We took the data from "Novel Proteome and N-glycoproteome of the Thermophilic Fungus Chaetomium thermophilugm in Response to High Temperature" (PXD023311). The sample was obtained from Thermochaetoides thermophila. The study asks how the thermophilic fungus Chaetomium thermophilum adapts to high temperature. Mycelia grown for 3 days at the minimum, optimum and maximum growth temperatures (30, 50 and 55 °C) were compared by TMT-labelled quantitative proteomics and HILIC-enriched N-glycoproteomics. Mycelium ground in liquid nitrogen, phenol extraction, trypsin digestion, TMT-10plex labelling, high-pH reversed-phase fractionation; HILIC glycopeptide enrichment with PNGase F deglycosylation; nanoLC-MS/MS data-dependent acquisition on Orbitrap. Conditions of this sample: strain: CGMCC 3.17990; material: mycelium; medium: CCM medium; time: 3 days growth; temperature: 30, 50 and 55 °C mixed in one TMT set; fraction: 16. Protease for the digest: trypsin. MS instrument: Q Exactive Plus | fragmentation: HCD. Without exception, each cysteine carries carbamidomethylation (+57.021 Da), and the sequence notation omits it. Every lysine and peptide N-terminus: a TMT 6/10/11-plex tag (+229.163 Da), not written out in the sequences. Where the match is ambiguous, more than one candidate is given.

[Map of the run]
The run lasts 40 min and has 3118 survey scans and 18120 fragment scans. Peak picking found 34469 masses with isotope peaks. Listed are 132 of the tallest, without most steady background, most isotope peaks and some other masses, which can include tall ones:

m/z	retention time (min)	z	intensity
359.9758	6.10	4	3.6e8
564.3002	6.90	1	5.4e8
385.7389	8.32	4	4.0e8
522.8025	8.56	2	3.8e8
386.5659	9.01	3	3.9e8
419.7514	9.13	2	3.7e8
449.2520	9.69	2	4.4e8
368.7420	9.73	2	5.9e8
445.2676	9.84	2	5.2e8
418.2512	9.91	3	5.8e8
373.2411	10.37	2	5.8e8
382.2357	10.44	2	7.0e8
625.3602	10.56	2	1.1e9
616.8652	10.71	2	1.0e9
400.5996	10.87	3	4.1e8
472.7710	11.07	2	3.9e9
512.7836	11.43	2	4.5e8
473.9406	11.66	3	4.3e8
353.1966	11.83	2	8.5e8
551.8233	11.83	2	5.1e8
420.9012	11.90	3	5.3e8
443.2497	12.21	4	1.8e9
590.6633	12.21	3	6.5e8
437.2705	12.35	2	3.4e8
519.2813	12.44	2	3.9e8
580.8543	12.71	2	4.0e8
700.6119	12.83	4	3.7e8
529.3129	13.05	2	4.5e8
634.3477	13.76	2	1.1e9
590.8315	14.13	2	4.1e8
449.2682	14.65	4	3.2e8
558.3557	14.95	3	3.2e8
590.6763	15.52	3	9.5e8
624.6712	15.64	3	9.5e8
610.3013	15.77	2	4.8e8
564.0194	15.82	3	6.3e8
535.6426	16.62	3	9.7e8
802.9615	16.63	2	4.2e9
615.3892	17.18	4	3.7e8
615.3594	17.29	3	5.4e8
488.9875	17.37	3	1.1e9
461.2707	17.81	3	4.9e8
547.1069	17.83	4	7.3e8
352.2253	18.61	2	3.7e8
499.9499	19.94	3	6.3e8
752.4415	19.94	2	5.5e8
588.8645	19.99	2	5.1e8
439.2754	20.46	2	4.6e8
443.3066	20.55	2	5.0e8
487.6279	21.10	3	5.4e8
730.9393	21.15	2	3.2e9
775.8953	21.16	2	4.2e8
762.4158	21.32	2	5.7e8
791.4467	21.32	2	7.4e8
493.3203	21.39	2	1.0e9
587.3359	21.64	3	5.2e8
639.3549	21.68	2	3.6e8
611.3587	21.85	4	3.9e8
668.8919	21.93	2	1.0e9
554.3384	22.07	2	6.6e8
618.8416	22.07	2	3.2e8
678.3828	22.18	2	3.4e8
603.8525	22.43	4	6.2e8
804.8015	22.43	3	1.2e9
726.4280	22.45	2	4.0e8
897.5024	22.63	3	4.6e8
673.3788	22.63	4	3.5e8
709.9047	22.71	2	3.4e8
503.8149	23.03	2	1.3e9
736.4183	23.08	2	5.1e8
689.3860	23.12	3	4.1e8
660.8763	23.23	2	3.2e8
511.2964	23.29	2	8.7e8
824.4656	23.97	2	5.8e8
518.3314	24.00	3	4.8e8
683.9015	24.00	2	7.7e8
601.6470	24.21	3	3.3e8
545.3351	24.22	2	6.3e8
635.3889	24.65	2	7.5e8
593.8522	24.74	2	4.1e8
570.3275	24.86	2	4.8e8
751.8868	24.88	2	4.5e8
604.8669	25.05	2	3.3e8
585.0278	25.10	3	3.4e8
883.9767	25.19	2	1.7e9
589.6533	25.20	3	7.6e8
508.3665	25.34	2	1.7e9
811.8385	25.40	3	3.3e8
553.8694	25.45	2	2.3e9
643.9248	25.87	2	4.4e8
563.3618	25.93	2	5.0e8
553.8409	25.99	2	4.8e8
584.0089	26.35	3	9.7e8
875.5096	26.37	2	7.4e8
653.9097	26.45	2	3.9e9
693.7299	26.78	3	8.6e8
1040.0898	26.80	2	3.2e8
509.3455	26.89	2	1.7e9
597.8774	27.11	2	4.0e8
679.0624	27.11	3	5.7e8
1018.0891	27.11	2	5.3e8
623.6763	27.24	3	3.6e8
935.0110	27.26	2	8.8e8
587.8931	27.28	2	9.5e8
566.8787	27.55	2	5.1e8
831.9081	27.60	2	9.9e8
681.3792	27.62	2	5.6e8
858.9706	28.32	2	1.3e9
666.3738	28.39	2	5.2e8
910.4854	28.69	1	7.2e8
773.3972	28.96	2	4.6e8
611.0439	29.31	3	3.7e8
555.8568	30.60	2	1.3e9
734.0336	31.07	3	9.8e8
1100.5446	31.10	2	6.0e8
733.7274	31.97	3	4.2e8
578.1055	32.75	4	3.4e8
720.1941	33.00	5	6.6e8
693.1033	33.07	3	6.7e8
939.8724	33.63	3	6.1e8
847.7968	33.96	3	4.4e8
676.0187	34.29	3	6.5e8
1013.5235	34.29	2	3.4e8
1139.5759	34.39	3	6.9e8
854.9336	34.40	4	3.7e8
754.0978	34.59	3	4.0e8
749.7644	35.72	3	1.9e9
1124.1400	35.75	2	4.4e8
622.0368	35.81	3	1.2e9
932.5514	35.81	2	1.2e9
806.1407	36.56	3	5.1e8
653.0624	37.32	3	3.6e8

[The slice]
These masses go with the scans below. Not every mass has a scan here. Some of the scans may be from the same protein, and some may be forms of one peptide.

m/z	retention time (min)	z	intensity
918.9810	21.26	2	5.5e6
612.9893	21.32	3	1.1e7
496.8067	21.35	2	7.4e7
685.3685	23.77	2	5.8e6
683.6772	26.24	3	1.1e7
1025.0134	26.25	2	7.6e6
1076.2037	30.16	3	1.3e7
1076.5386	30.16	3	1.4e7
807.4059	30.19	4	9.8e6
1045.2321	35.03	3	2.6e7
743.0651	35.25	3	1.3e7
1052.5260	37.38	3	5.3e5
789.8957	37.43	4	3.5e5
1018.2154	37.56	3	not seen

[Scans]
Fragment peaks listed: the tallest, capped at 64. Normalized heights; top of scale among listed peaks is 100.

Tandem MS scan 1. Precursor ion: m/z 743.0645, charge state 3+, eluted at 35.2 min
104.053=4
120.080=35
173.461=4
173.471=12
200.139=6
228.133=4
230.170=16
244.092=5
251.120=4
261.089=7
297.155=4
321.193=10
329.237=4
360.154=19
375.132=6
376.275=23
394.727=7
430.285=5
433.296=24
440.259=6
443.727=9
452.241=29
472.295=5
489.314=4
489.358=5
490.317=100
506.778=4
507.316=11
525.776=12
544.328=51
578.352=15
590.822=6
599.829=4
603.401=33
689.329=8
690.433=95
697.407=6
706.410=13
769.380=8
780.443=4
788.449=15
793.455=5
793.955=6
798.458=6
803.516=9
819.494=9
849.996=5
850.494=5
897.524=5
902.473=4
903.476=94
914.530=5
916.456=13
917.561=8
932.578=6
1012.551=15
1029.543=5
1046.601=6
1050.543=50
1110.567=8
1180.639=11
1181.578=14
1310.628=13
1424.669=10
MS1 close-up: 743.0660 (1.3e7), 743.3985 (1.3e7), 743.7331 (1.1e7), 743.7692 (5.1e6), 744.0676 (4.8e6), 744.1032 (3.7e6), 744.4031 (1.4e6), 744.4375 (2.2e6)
Top hit: VTNPFDFMENISLGGK, probability 0.99
Source protein: ribonucleoside-diphosphate reductase (CTHT_0071060, G0SFJ5, Chaetomium thermophilum)
Fragment annotation: imm. M 104.053 | imm. F 120.080 | internal-NI-CO 200.139 | internal-NI 228.133 | whole tag 230.170 | internal-EN 244.092 | internal-ME 261.089 | b1 329.237 | internal-PFD 360.154 | internal-MEN 375.132 | y1 376.275 | b2 430.285 | y2 433.296 | y3 490.317 | b3 544.328 | y4 603.401 | y5 690.433 | b5 788.449 | y6 803.516 | b6 903.476 | y7 917.561 | y8 1046.601 | b7 1050.543 | b8 1181.578 | b9 1310.628 | b10 1424.669
Likely also present: IEPGATVDVSVLLQAMK/3 at m/z 743.77, with b2 472.295 | y2 507.316 | y3 578.352 | b5 697.407 | y4 706.410 | b6 798.458 | y5 819.494 | b7 897.524 | y6 932.578 | b8 1012.551

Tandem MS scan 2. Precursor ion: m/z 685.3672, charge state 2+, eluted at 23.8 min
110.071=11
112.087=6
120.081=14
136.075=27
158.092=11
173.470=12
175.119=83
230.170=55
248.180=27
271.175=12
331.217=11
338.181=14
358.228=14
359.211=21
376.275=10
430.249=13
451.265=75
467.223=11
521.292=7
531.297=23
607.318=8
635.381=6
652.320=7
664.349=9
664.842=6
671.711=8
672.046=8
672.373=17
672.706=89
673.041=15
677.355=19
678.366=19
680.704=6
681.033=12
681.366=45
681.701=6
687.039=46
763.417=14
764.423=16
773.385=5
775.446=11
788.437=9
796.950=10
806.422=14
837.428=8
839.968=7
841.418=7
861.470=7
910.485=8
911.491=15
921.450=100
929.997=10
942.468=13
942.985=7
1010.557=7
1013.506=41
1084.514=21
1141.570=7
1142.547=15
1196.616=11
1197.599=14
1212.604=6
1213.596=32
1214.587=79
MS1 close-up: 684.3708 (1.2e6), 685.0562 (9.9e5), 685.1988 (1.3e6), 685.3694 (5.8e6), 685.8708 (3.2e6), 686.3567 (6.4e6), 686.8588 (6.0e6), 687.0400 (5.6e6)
Top hit: QYIEFVADR, probability 0.90
Source protein: ribonucleoside-diphosphate reductase (CTHT_0071060, G0SFJ5, Chaetomium thermophilum)
Fragment annotation: imm. R-NH3 112.087 | imm. F 120.081 | imm. Y 136.075 | y1-NH3 158.092 | y1 175.119 | whole tag 230.170 | b1 358.228 | b2 521.292 | y5 607.318 | b4 763.417 | b5 910.485

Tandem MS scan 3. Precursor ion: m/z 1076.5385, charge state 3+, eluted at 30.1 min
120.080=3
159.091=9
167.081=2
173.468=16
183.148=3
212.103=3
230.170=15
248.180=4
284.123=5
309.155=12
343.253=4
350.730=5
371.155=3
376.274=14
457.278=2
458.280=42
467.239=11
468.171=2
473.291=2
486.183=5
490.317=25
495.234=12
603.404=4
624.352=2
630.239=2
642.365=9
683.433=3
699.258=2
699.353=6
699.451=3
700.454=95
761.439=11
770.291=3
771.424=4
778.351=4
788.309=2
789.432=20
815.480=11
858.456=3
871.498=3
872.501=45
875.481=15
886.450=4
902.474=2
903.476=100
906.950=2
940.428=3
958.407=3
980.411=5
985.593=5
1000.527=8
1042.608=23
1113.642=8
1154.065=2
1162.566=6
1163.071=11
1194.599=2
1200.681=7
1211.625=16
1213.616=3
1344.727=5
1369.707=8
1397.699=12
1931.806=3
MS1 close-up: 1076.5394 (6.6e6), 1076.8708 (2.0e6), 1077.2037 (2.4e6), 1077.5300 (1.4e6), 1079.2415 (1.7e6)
Top hit: LDPSFNPPNWPADSDGSSAGIGDPINK at M+1, probability 0.99
Source protein: DUF1996 domain-containing protein (CTHT_0027450, G0S751, Chaetomium thermophilum)
Fragment annotation: imm. F 120.080 | imm. W 159.091 | internal-NP 212.103 | whole tag 230.170 | internal-PAD 284.123 | internal-NPP 309.155 | b1 343.253 | y4++ 350.730 | internal-PADS 371.155 | y1 376.274 | b2 458.280 | y2-NH3 473.291 | internal-PADSD 486.183 | y2 490.317 | internal-PPNW 495.234 | y3 603.404 | b4-H2O 624.352 | b4 642.365 | y4-NH3 683.433 | y4 700.454 | a5 761.439 | b5-H2O 771.424 | b5 789.432 | y5 815.480 | y6 872.501 | a6 875.481 | b6-NH3 886.450 | b6 903.476 | y17-NH3++ 906.950 | y7 985.593 | b7 1000.527 | y8 1042.608 | y9 1113.642 | y21-NH3++ 1154.065 | y21++ 1162.566 | y21++ isotope 1163.071 | b9-NH3 1194.599 | y10 1200.681 | b9 1211.625 | y12 1344.727 | a10 1369.707 | b10 1397.699

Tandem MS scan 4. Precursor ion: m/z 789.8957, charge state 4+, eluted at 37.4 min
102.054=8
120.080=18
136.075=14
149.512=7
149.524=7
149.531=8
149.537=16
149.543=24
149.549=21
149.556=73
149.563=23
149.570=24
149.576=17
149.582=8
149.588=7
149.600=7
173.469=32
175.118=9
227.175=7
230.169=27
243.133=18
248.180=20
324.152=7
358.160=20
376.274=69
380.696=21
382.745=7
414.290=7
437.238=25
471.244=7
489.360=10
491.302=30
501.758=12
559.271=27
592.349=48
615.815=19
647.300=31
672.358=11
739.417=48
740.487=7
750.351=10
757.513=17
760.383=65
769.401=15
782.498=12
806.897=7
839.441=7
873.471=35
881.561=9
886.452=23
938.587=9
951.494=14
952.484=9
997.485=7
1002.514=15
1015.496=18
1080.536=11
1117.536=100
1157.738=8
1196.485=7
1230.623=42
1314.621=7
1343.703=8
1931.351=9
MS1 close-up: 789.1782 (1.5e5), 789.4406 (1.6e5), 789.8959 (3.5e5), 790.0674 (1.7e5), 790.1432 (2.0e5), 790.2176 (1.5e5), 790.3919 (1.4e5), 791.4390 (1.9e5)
Top hit: ECQLLEDLIEAIGQGNQEM(ox)FTDK at M+1, probability 0.99
Source protein: Vesicular-fusion protein sec17-like protein (CTHT_0008760, G0S051, Chaetomium thermophilum)
Fragment annotation: imm. E 102.054 | imm. F 120.080 | internal-LL 227.175 | whole tag 230.169 | internal-LE 243.133 | internal-LED 358.160 | y1 376.274 | internal-LLED 471.244 | y2 491.302 | y3 592.349 | b3 647.300 | y4 739.417 | y11++ 750.351 | b4 760.383 | y12++ 806.897 | b5 873.471 | y5 886.452 | y6-CH4SO 951.494 | y6-H2O 997.485 | b6 1002.514 | y6 1015.496 | b7 1117.536 | b8 1230.623 | y9 1314.621 | b9 1343.703

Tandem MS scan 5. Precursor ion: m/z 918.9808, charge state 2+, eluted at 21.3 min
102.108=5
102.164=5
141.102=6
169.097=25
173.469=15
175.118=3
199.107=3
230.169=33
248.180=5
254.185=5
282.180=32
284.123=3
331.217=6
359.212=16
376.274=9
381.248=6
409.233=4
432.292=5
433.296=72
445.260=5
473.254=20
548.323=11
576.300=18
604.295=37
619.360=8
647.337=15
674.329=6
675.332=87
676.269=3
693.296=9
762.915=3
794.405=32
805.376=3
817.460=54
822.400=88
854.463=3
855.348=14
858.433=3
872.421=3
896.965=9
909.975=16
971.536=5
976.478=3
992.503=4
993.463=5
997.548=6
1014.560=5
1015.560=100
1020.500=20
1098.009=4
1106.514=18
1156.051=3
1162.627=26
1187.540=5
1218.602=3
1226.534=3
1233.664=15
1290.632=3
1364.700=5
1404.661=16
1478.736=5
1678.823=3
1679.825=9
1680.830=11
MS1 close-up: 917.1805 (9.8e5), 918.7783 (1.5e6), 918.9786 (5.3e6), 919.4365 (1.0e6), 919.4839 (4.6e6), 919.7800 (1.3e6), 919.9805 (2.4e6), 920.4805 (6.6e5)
Top hit: ENMAFPTPTADGK, probability 0.99
Source protein: DUF1996 domain-containing protein (CTHT_0027450, G0S751, Chaetomium thermophilum)
Fragment annotation: internal-PT 199.107 | whole tag 230.169 | a1 331.217 | b1 359.212 | y1 376.274 | y6++ 409.233 | y2 433.296 | a2 445.260 | b2 473.254 | y3 548.323 | a3 576.300 | b3 604.295 | y4 619.360 | a4 647.337 | b4 675.332 | a5 794.405 | b5-NH3 805.376 | y6 817.460 | b5 822.400 | precursor-H2O++ 909.975 | a7 992.503 | y8-H2O 997.548 | y8 1015.560 | b7 1020.500 | y9 1162.627 | b9 1218.602 | y10 1233.664 | y11 1364.700 | b11 1404.661 | y12 1478.736

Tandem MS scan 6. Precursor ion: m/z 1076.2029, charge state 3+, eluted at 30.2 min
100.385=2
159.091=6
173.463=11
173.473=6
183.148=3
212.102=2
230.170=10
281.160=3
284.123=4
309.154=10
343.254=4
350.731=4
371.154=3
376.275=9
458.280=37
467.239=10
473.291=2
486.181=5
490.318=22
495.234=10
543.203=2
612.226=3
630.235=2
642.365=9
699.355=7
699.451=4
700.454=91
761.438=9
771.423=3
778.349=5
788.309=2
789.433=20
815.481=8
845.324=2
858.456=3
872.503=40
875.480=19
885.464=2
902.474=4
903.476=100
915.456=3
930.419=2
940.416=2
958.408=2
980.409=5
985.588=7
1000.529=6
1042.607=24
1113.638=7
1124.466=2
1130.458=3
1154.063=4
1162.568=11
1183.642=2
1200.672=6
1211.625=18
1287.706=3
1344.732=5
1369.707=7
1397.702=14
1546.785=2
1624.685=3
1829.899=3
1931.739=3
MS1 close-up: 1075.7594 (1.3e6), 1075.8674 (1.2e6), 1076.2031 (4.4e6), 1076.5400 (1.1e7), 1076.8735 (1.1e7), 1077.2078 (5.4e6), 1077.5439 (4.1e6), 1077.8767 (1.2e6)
Top hit: LDPSFNPPNWPADSDGSSAGIGDPINK, probability 0.99
Source protein: DUF1996 domain-containing protein (CTHT_0027450, G0S751, Chaetomium thermophilum)
Fragment annotation: imm. W 159.091 | internal-NP 212.102 | whole tag 230.170 | internal-PAD 284.123 | internal-NPP 309.154 | b1 343.254 | y4++ 350.731 | internal-PADS 371.154 | y1 376.275 | b2 458.280 | y2-NH3 473.291 | internal-PADSD 486.181 | y2 490.318 | internal-PPNW 495.234 | internal-PADSDG 543.203 | b4 642.365 | y4 700.454 | a5 761.438 | b5-H2O 771.423 | b5 789.433 | y5 815.481 | y6 872.503 | a6 875.480 | b6-H2O 885.464 | b6 903.476 | y17++ 915.456 | y7 985.588 | b7 1000.529 | y8 1042.607 | y9 1113.638 | y21-NH3++ 1154.063 | y21++ 1162.568 | y10-NH3 1183.642 | y10 1200.672 | b9 1211.625 | y11 1287.706 | y12 1344.732 | a10 1369.707 | b10 1397.702 | y14 1546.785 | y17 1829.899

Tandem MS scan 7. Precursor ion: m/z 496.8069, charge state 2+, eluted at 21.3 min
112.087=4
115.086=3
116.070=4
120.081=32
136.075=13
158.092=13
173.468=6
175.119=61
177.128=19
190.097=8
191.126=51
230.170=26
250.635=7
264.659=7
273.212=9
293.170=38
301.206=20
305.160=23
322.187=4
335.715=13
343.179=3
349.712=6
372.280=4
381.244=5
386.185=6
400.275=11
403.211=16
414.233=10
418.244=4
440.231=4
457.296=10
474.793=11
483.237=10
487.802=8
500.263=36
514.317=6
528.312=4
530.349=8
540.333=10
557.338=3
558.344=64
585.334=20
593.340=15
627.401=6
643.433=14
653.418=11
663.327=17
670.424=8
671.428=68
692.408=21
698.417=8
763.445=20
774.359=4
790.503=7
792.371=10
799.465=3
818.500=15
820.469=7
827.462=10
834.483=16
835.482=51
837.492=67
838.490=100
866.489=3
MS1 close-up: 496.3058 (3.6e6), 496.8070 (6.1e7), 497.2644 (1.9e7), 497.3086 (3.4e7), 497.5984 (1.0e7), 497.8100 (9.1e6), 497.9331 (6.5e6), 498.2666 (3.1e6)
Top hit: AVGTLFR, probability 0.99
Source protein: Fumarylacetoacetase (CTHT_0044780, G0S971, Chaetomium thermophilum)
Fragment annotation: imm. R-NH3 112.087 | imm. F 120.081 | y1-NH3 158.092 | y1 175.119 | whole tag 230.170 | a1 273.212 | b1 301.206 | y2-NH3 305.160 | y2 322.187 | a2 372.280 | b2 400.275 | y3-NH3 418.244 | b3 457.296 | precursor-H2O++ 487.802 | a4 530.349 | b4-H2O 540.333 | b4 558.344 | y5 593.340 | a5 643.433 | b5-H2O 653.418 | b5 671.428 | y6 692.408 | a6 790.503 | b6 818.500

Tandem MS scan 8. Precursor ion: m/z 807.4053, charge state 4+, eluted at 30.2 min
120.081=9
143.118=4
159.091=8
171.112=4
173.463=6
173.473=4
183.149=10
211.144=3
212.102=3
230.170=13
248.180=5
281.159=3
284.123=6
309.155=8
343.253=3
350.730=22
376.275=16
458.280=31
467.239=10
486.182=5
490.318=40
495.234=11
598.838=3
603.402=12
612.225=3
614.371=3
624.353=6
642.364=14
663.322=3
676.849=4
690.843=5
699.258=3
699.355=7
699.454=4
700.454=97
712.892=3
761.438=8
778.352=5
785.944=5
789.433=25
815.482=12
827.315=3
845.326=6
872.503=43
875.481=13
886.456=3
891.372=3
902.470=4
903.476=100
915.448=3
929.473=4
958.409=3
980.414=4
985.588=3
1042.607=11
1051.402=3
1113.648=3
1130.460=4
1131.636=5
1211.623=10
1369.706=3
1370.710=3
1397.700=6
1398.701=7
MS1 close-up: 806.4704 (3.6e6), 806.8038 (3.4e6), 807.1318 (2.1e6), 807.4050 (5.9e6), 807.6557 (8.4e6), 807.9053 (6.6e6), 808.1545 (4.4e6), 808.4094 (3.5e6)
The same neutral mass as scan 6, at another charge and at about the same time. The peaks in common include scan 6's y4, y4++, y5, y6, y7, y8, y9 and y17++.
Top hit: LDPSFNPPNWPADSDGSSAGIGDPINK, probability 0.99
Source protein: DUF1996 domain-containing protein (CTHT_0027450, G0S751, Chaetomium thermophilum)
Fragment annotation: imm. F 120.081 | internal-GI-CO 143.118 | imm. W 159.091 | internal-GI 171.112 | internal-PI-CO 183.149 | internal-PI 211.144 | internal-NP 212.102 | whole tag 230.170 | internal-PAD 284.123 | internal-NPP 309.155 | b1 343.253 | y4++ 350.730 | y1 376.275 | b2 458.280 | internal-PADSD 486.182 | y2 490.318 | internal-PPNW 495.234 | y3 603.402 | a4 614.371 | b4-H2O 624.353 | b4 642.364 | internal-PPNWPA 663.322 | y4 700.454 | a5 761.438 | b5 789.433 | y5 815.482 | y6 872.503 | a6 875.481 | b6-NH3 886.456 | b6 903.476 | y17++ 915.448 | y7 985.588 | y8 1042.607 | y9 1113.648 | b9 1211.623 | a10 1369.706 | a10 isotope 1370.710 | b10 1397.700 | b10 isotope 1398.701

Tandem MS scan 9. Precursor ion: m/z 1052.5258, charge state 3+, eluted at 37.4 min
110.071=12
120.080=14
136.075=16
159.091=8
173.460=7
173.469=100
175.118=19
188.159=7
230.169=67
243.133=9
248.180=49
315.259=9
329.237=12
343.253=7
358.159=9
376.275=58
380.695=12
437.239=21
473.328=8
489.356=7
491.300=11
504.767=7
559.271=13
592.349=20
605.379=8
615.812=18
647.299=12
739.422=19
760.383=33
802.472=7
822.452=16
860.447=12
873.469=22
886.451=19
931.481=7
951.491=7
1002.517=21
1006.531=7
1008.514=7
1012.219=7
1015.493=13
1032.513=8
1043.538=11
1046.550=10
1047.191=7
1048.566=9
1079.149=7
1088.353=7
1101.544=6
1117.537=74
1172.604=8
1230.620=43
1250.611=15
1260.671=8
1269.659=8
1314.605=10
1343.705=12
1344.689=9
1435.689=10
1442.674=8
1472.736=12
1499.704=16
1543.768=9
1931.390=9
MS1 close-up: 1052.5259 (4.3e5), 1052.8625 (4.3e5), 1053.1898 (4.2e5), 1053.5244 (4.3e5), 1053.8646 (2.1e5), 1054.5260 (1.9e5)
Top hit: ECQLLEDLIEAIGQGNQEM(ox)FTDK, probability 0.99
Source protein: Vesicular-fusion protein sec17-like protein (CTHT_0008760, G0S051, Chaetomium thermophilum)
Fragment annotation: imm. F 120.080 | whole tag 230.169 | internal-LE 243.133 | internal-LED 358.159 | y1 376.275 | y2 491.300 | y3 592.349 | b3 647.299 | y4 739.422 | b4 760.383 | y5-CH4SO 822.452 | b5 873.469 | y5 886.451 | y6-CH4SO 951.491 | b6 1002.517 | y6 1015.493 | b7 1117.537 | b8 1230.620 | y9-CH4SO 1250.611 | y9 1314.605 | b9 1343.705 | y11-CH4SO 1435.689 | y10 1442.674 | b10 1472.736 | y11 1499.704 | b11 1543.768

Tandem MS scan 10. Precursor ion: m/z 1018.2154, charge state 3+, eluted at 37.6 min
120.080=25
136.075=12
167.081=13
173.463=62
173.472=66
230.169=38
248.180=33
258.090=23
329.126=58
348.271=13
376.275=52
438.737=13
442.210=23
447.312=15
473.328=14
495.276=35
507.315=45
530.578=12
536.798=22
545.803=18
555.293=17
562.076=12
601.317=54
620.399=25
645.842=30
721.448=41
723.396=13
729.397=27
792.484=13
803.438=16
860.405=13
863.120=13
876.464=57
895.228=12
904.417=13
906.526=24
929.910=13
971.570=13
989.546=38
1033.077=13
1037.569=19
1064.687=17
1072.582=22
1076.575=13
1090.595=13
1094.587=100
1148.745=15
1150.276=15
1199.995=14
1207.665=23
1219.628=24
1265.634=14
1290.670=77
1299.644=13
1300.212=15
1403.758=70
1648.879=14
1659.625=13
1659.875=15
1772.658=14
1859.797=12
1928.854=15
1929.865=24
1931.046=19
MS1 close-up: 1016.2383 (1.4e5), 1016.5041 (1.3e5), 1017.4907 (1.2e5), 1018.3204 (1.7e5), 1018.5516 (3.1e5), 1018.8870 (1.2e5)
Top hit: IEQEFLTEALPCALLGMNATLMK at M+1, probability 0.99
Source protein: ribonucleoside-diphosphate reductase (CTHT_0071060, G0SFJ5, Chaetomium thermophilum)
Fragment annotation: imm. F 120.080 | whole tag 230.169 | internal-PC 258.090 | internal-PCA 329.126 | y1 376.275 | internal-ALPC 442.210 | y2 507.315 | internal-PCALL 555.293 | y3 620.399 | y4 721.448 | b4 729.397 | y5 792.484 | b5 876.464 | y6 906.526 | b6 989.546 | y7 1037.569 | b7-H2O 1072.582 | y8-H2O 1076.575 | b7 1090.595 | y8 1094.587 | y9 1207.665 | b8 1219.628 | b9 1290.670 | b10 1403.758 | y13 1648.879

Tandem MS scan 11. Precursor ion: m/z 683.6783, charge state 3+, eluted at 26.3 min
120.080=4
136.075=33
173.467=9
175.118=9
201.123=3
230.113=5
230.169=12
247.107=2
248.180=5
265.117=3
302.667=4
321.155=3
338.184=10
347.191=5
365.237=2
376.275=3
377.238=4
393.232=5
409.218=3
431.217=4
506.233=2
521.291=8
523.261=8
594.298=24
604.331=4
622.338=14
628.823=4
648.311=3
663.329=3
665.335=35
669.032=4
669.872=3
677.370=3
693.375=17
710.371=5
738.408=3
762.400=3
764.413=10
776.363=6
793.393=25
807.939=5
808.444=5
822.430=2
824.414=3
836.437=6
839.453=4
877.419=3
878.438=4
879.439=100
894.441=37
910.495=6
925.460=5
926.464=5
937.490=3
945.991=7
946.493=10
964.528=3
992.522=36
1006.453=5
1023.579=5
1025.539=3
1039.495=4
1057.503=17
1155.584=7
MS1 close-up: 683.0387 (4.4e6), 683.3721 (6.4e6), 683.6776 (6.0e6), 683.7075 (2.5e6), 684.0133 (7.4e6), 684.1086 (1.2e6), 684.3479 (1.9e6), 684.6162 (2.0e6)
Top hit: YQTAADLYTQAANAYR, probability 0.99
Source protein: Vesicular-fusion protein sec17-like protein (CTHT_0008760, G0S051, Chaetomium thermophilum)
Fragment annotation: imm. Y 136.075 | y1 175.118 | internal-QT 230.113 | whole tag 230.169 | internal-YT-H2O 247.107 | internal-YT 265.117 | y2-NH3 321.155 | y2 338.184 | a1 365.237 | b1 393.232 | y3 409.218 | y4-NH3 506.233 | b2 521.291 | y4 523.261 | y5 594.298 | b3-H2O 604.331 | b3 622.338 | y6-NH3 648.311 | y6 665.335 | b4 693.375 | b5 764.413 | y7-NH3 776.363 | y7 793.393 | y8-NH3 877.419 | b6 879.439 | y8 894.441 | a7 964.528 | b7 992.522 | y9-H2O 1039.495 | y9 1057.503 | b8 1155.584

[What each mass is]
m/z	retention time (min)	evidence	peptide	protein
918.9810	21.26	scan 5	ENMAFPTPTADGK	DUF1996 domain-containing protein (G0S751)
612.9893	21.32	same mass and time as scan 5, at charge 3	ENMAFPTPTADGK	DUF1996 domain-containing protein (G0S751)
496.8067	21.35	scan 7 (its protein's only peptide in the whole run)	AVGTLFR	Fumarylacetoacetase (G0S971) (rests on one peptide)
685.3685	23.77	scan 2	QYIEFVADR	ribonucleoside-diphosphate reductase (G0SFJ5)
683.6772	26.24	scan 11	YQTAADLYTQAANAYR	Vesicular-fusion protein sec17-like protein (G0S051)
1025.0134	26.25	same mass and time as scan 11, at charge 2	YQTAADLYTQAANAYR	Vesicular-fusion protein sec17-like protein (G0S051)
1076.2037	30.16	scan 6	LDPSFNPPNWPADSDGSSAGIGDPINK	DUF1996 domain-containing protein (G0S751)
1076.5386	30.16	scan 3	LDPSFNPPNWPADSDGSSAGIGDPINK at M+1	DUF1996 domain-containing protein (G0S751)
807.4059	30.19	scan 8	LDPSFNPPNWPADSDGSSAGIGDPINK	DUF1996 domain-containing protein (G0S751)
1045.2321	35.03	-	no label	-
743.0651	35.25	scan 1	VTNPFDFMENISLGGK	ribonucleoside-diphosphate reductase (G0SFJ5)
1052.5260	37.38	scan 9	ECQLLEDLIEAIGQGNQEM(ox)FTDK	Vesicular-fusion protein sec17-like protein (G0S051)
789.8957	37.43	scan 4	ECQLLEDLIEAIGQGNQEM(ox)FTDK at M+1	Vesicular-fusion protein sec17-like protein (G0S051)
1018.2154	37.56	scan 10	IEQEFLTEALPCALLGMNATLMK at M+1	ribonucleoside-diphosphate reductase (G0SFJ5)

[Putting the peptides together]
- Scans 1, 2 and 10: 3 peptides of ribonucleoside-diphosphate reductase (CTHT_0071060, G0SFJ5, Chaetomium thermophilum). These scans cover residues 310-341 and 354-369 of its 420 residues.
- Scans 3, 5, 6 and 8: 2 peptides of DUF1996 domain-containing protein (CTHT_0027450, G0S751, Chaetomium thermophilum). These scans cover residues 168-194 and 233-245 of its 560 residues.
- Scans 4, 9 and 11: 2 peptides of Vesicular-fusion protein sec17-like protein (CTHT_0008760, G0S051, Chaetomium thermophilum). These scans cover residues 32-47 and 236-258 of its 291 residues.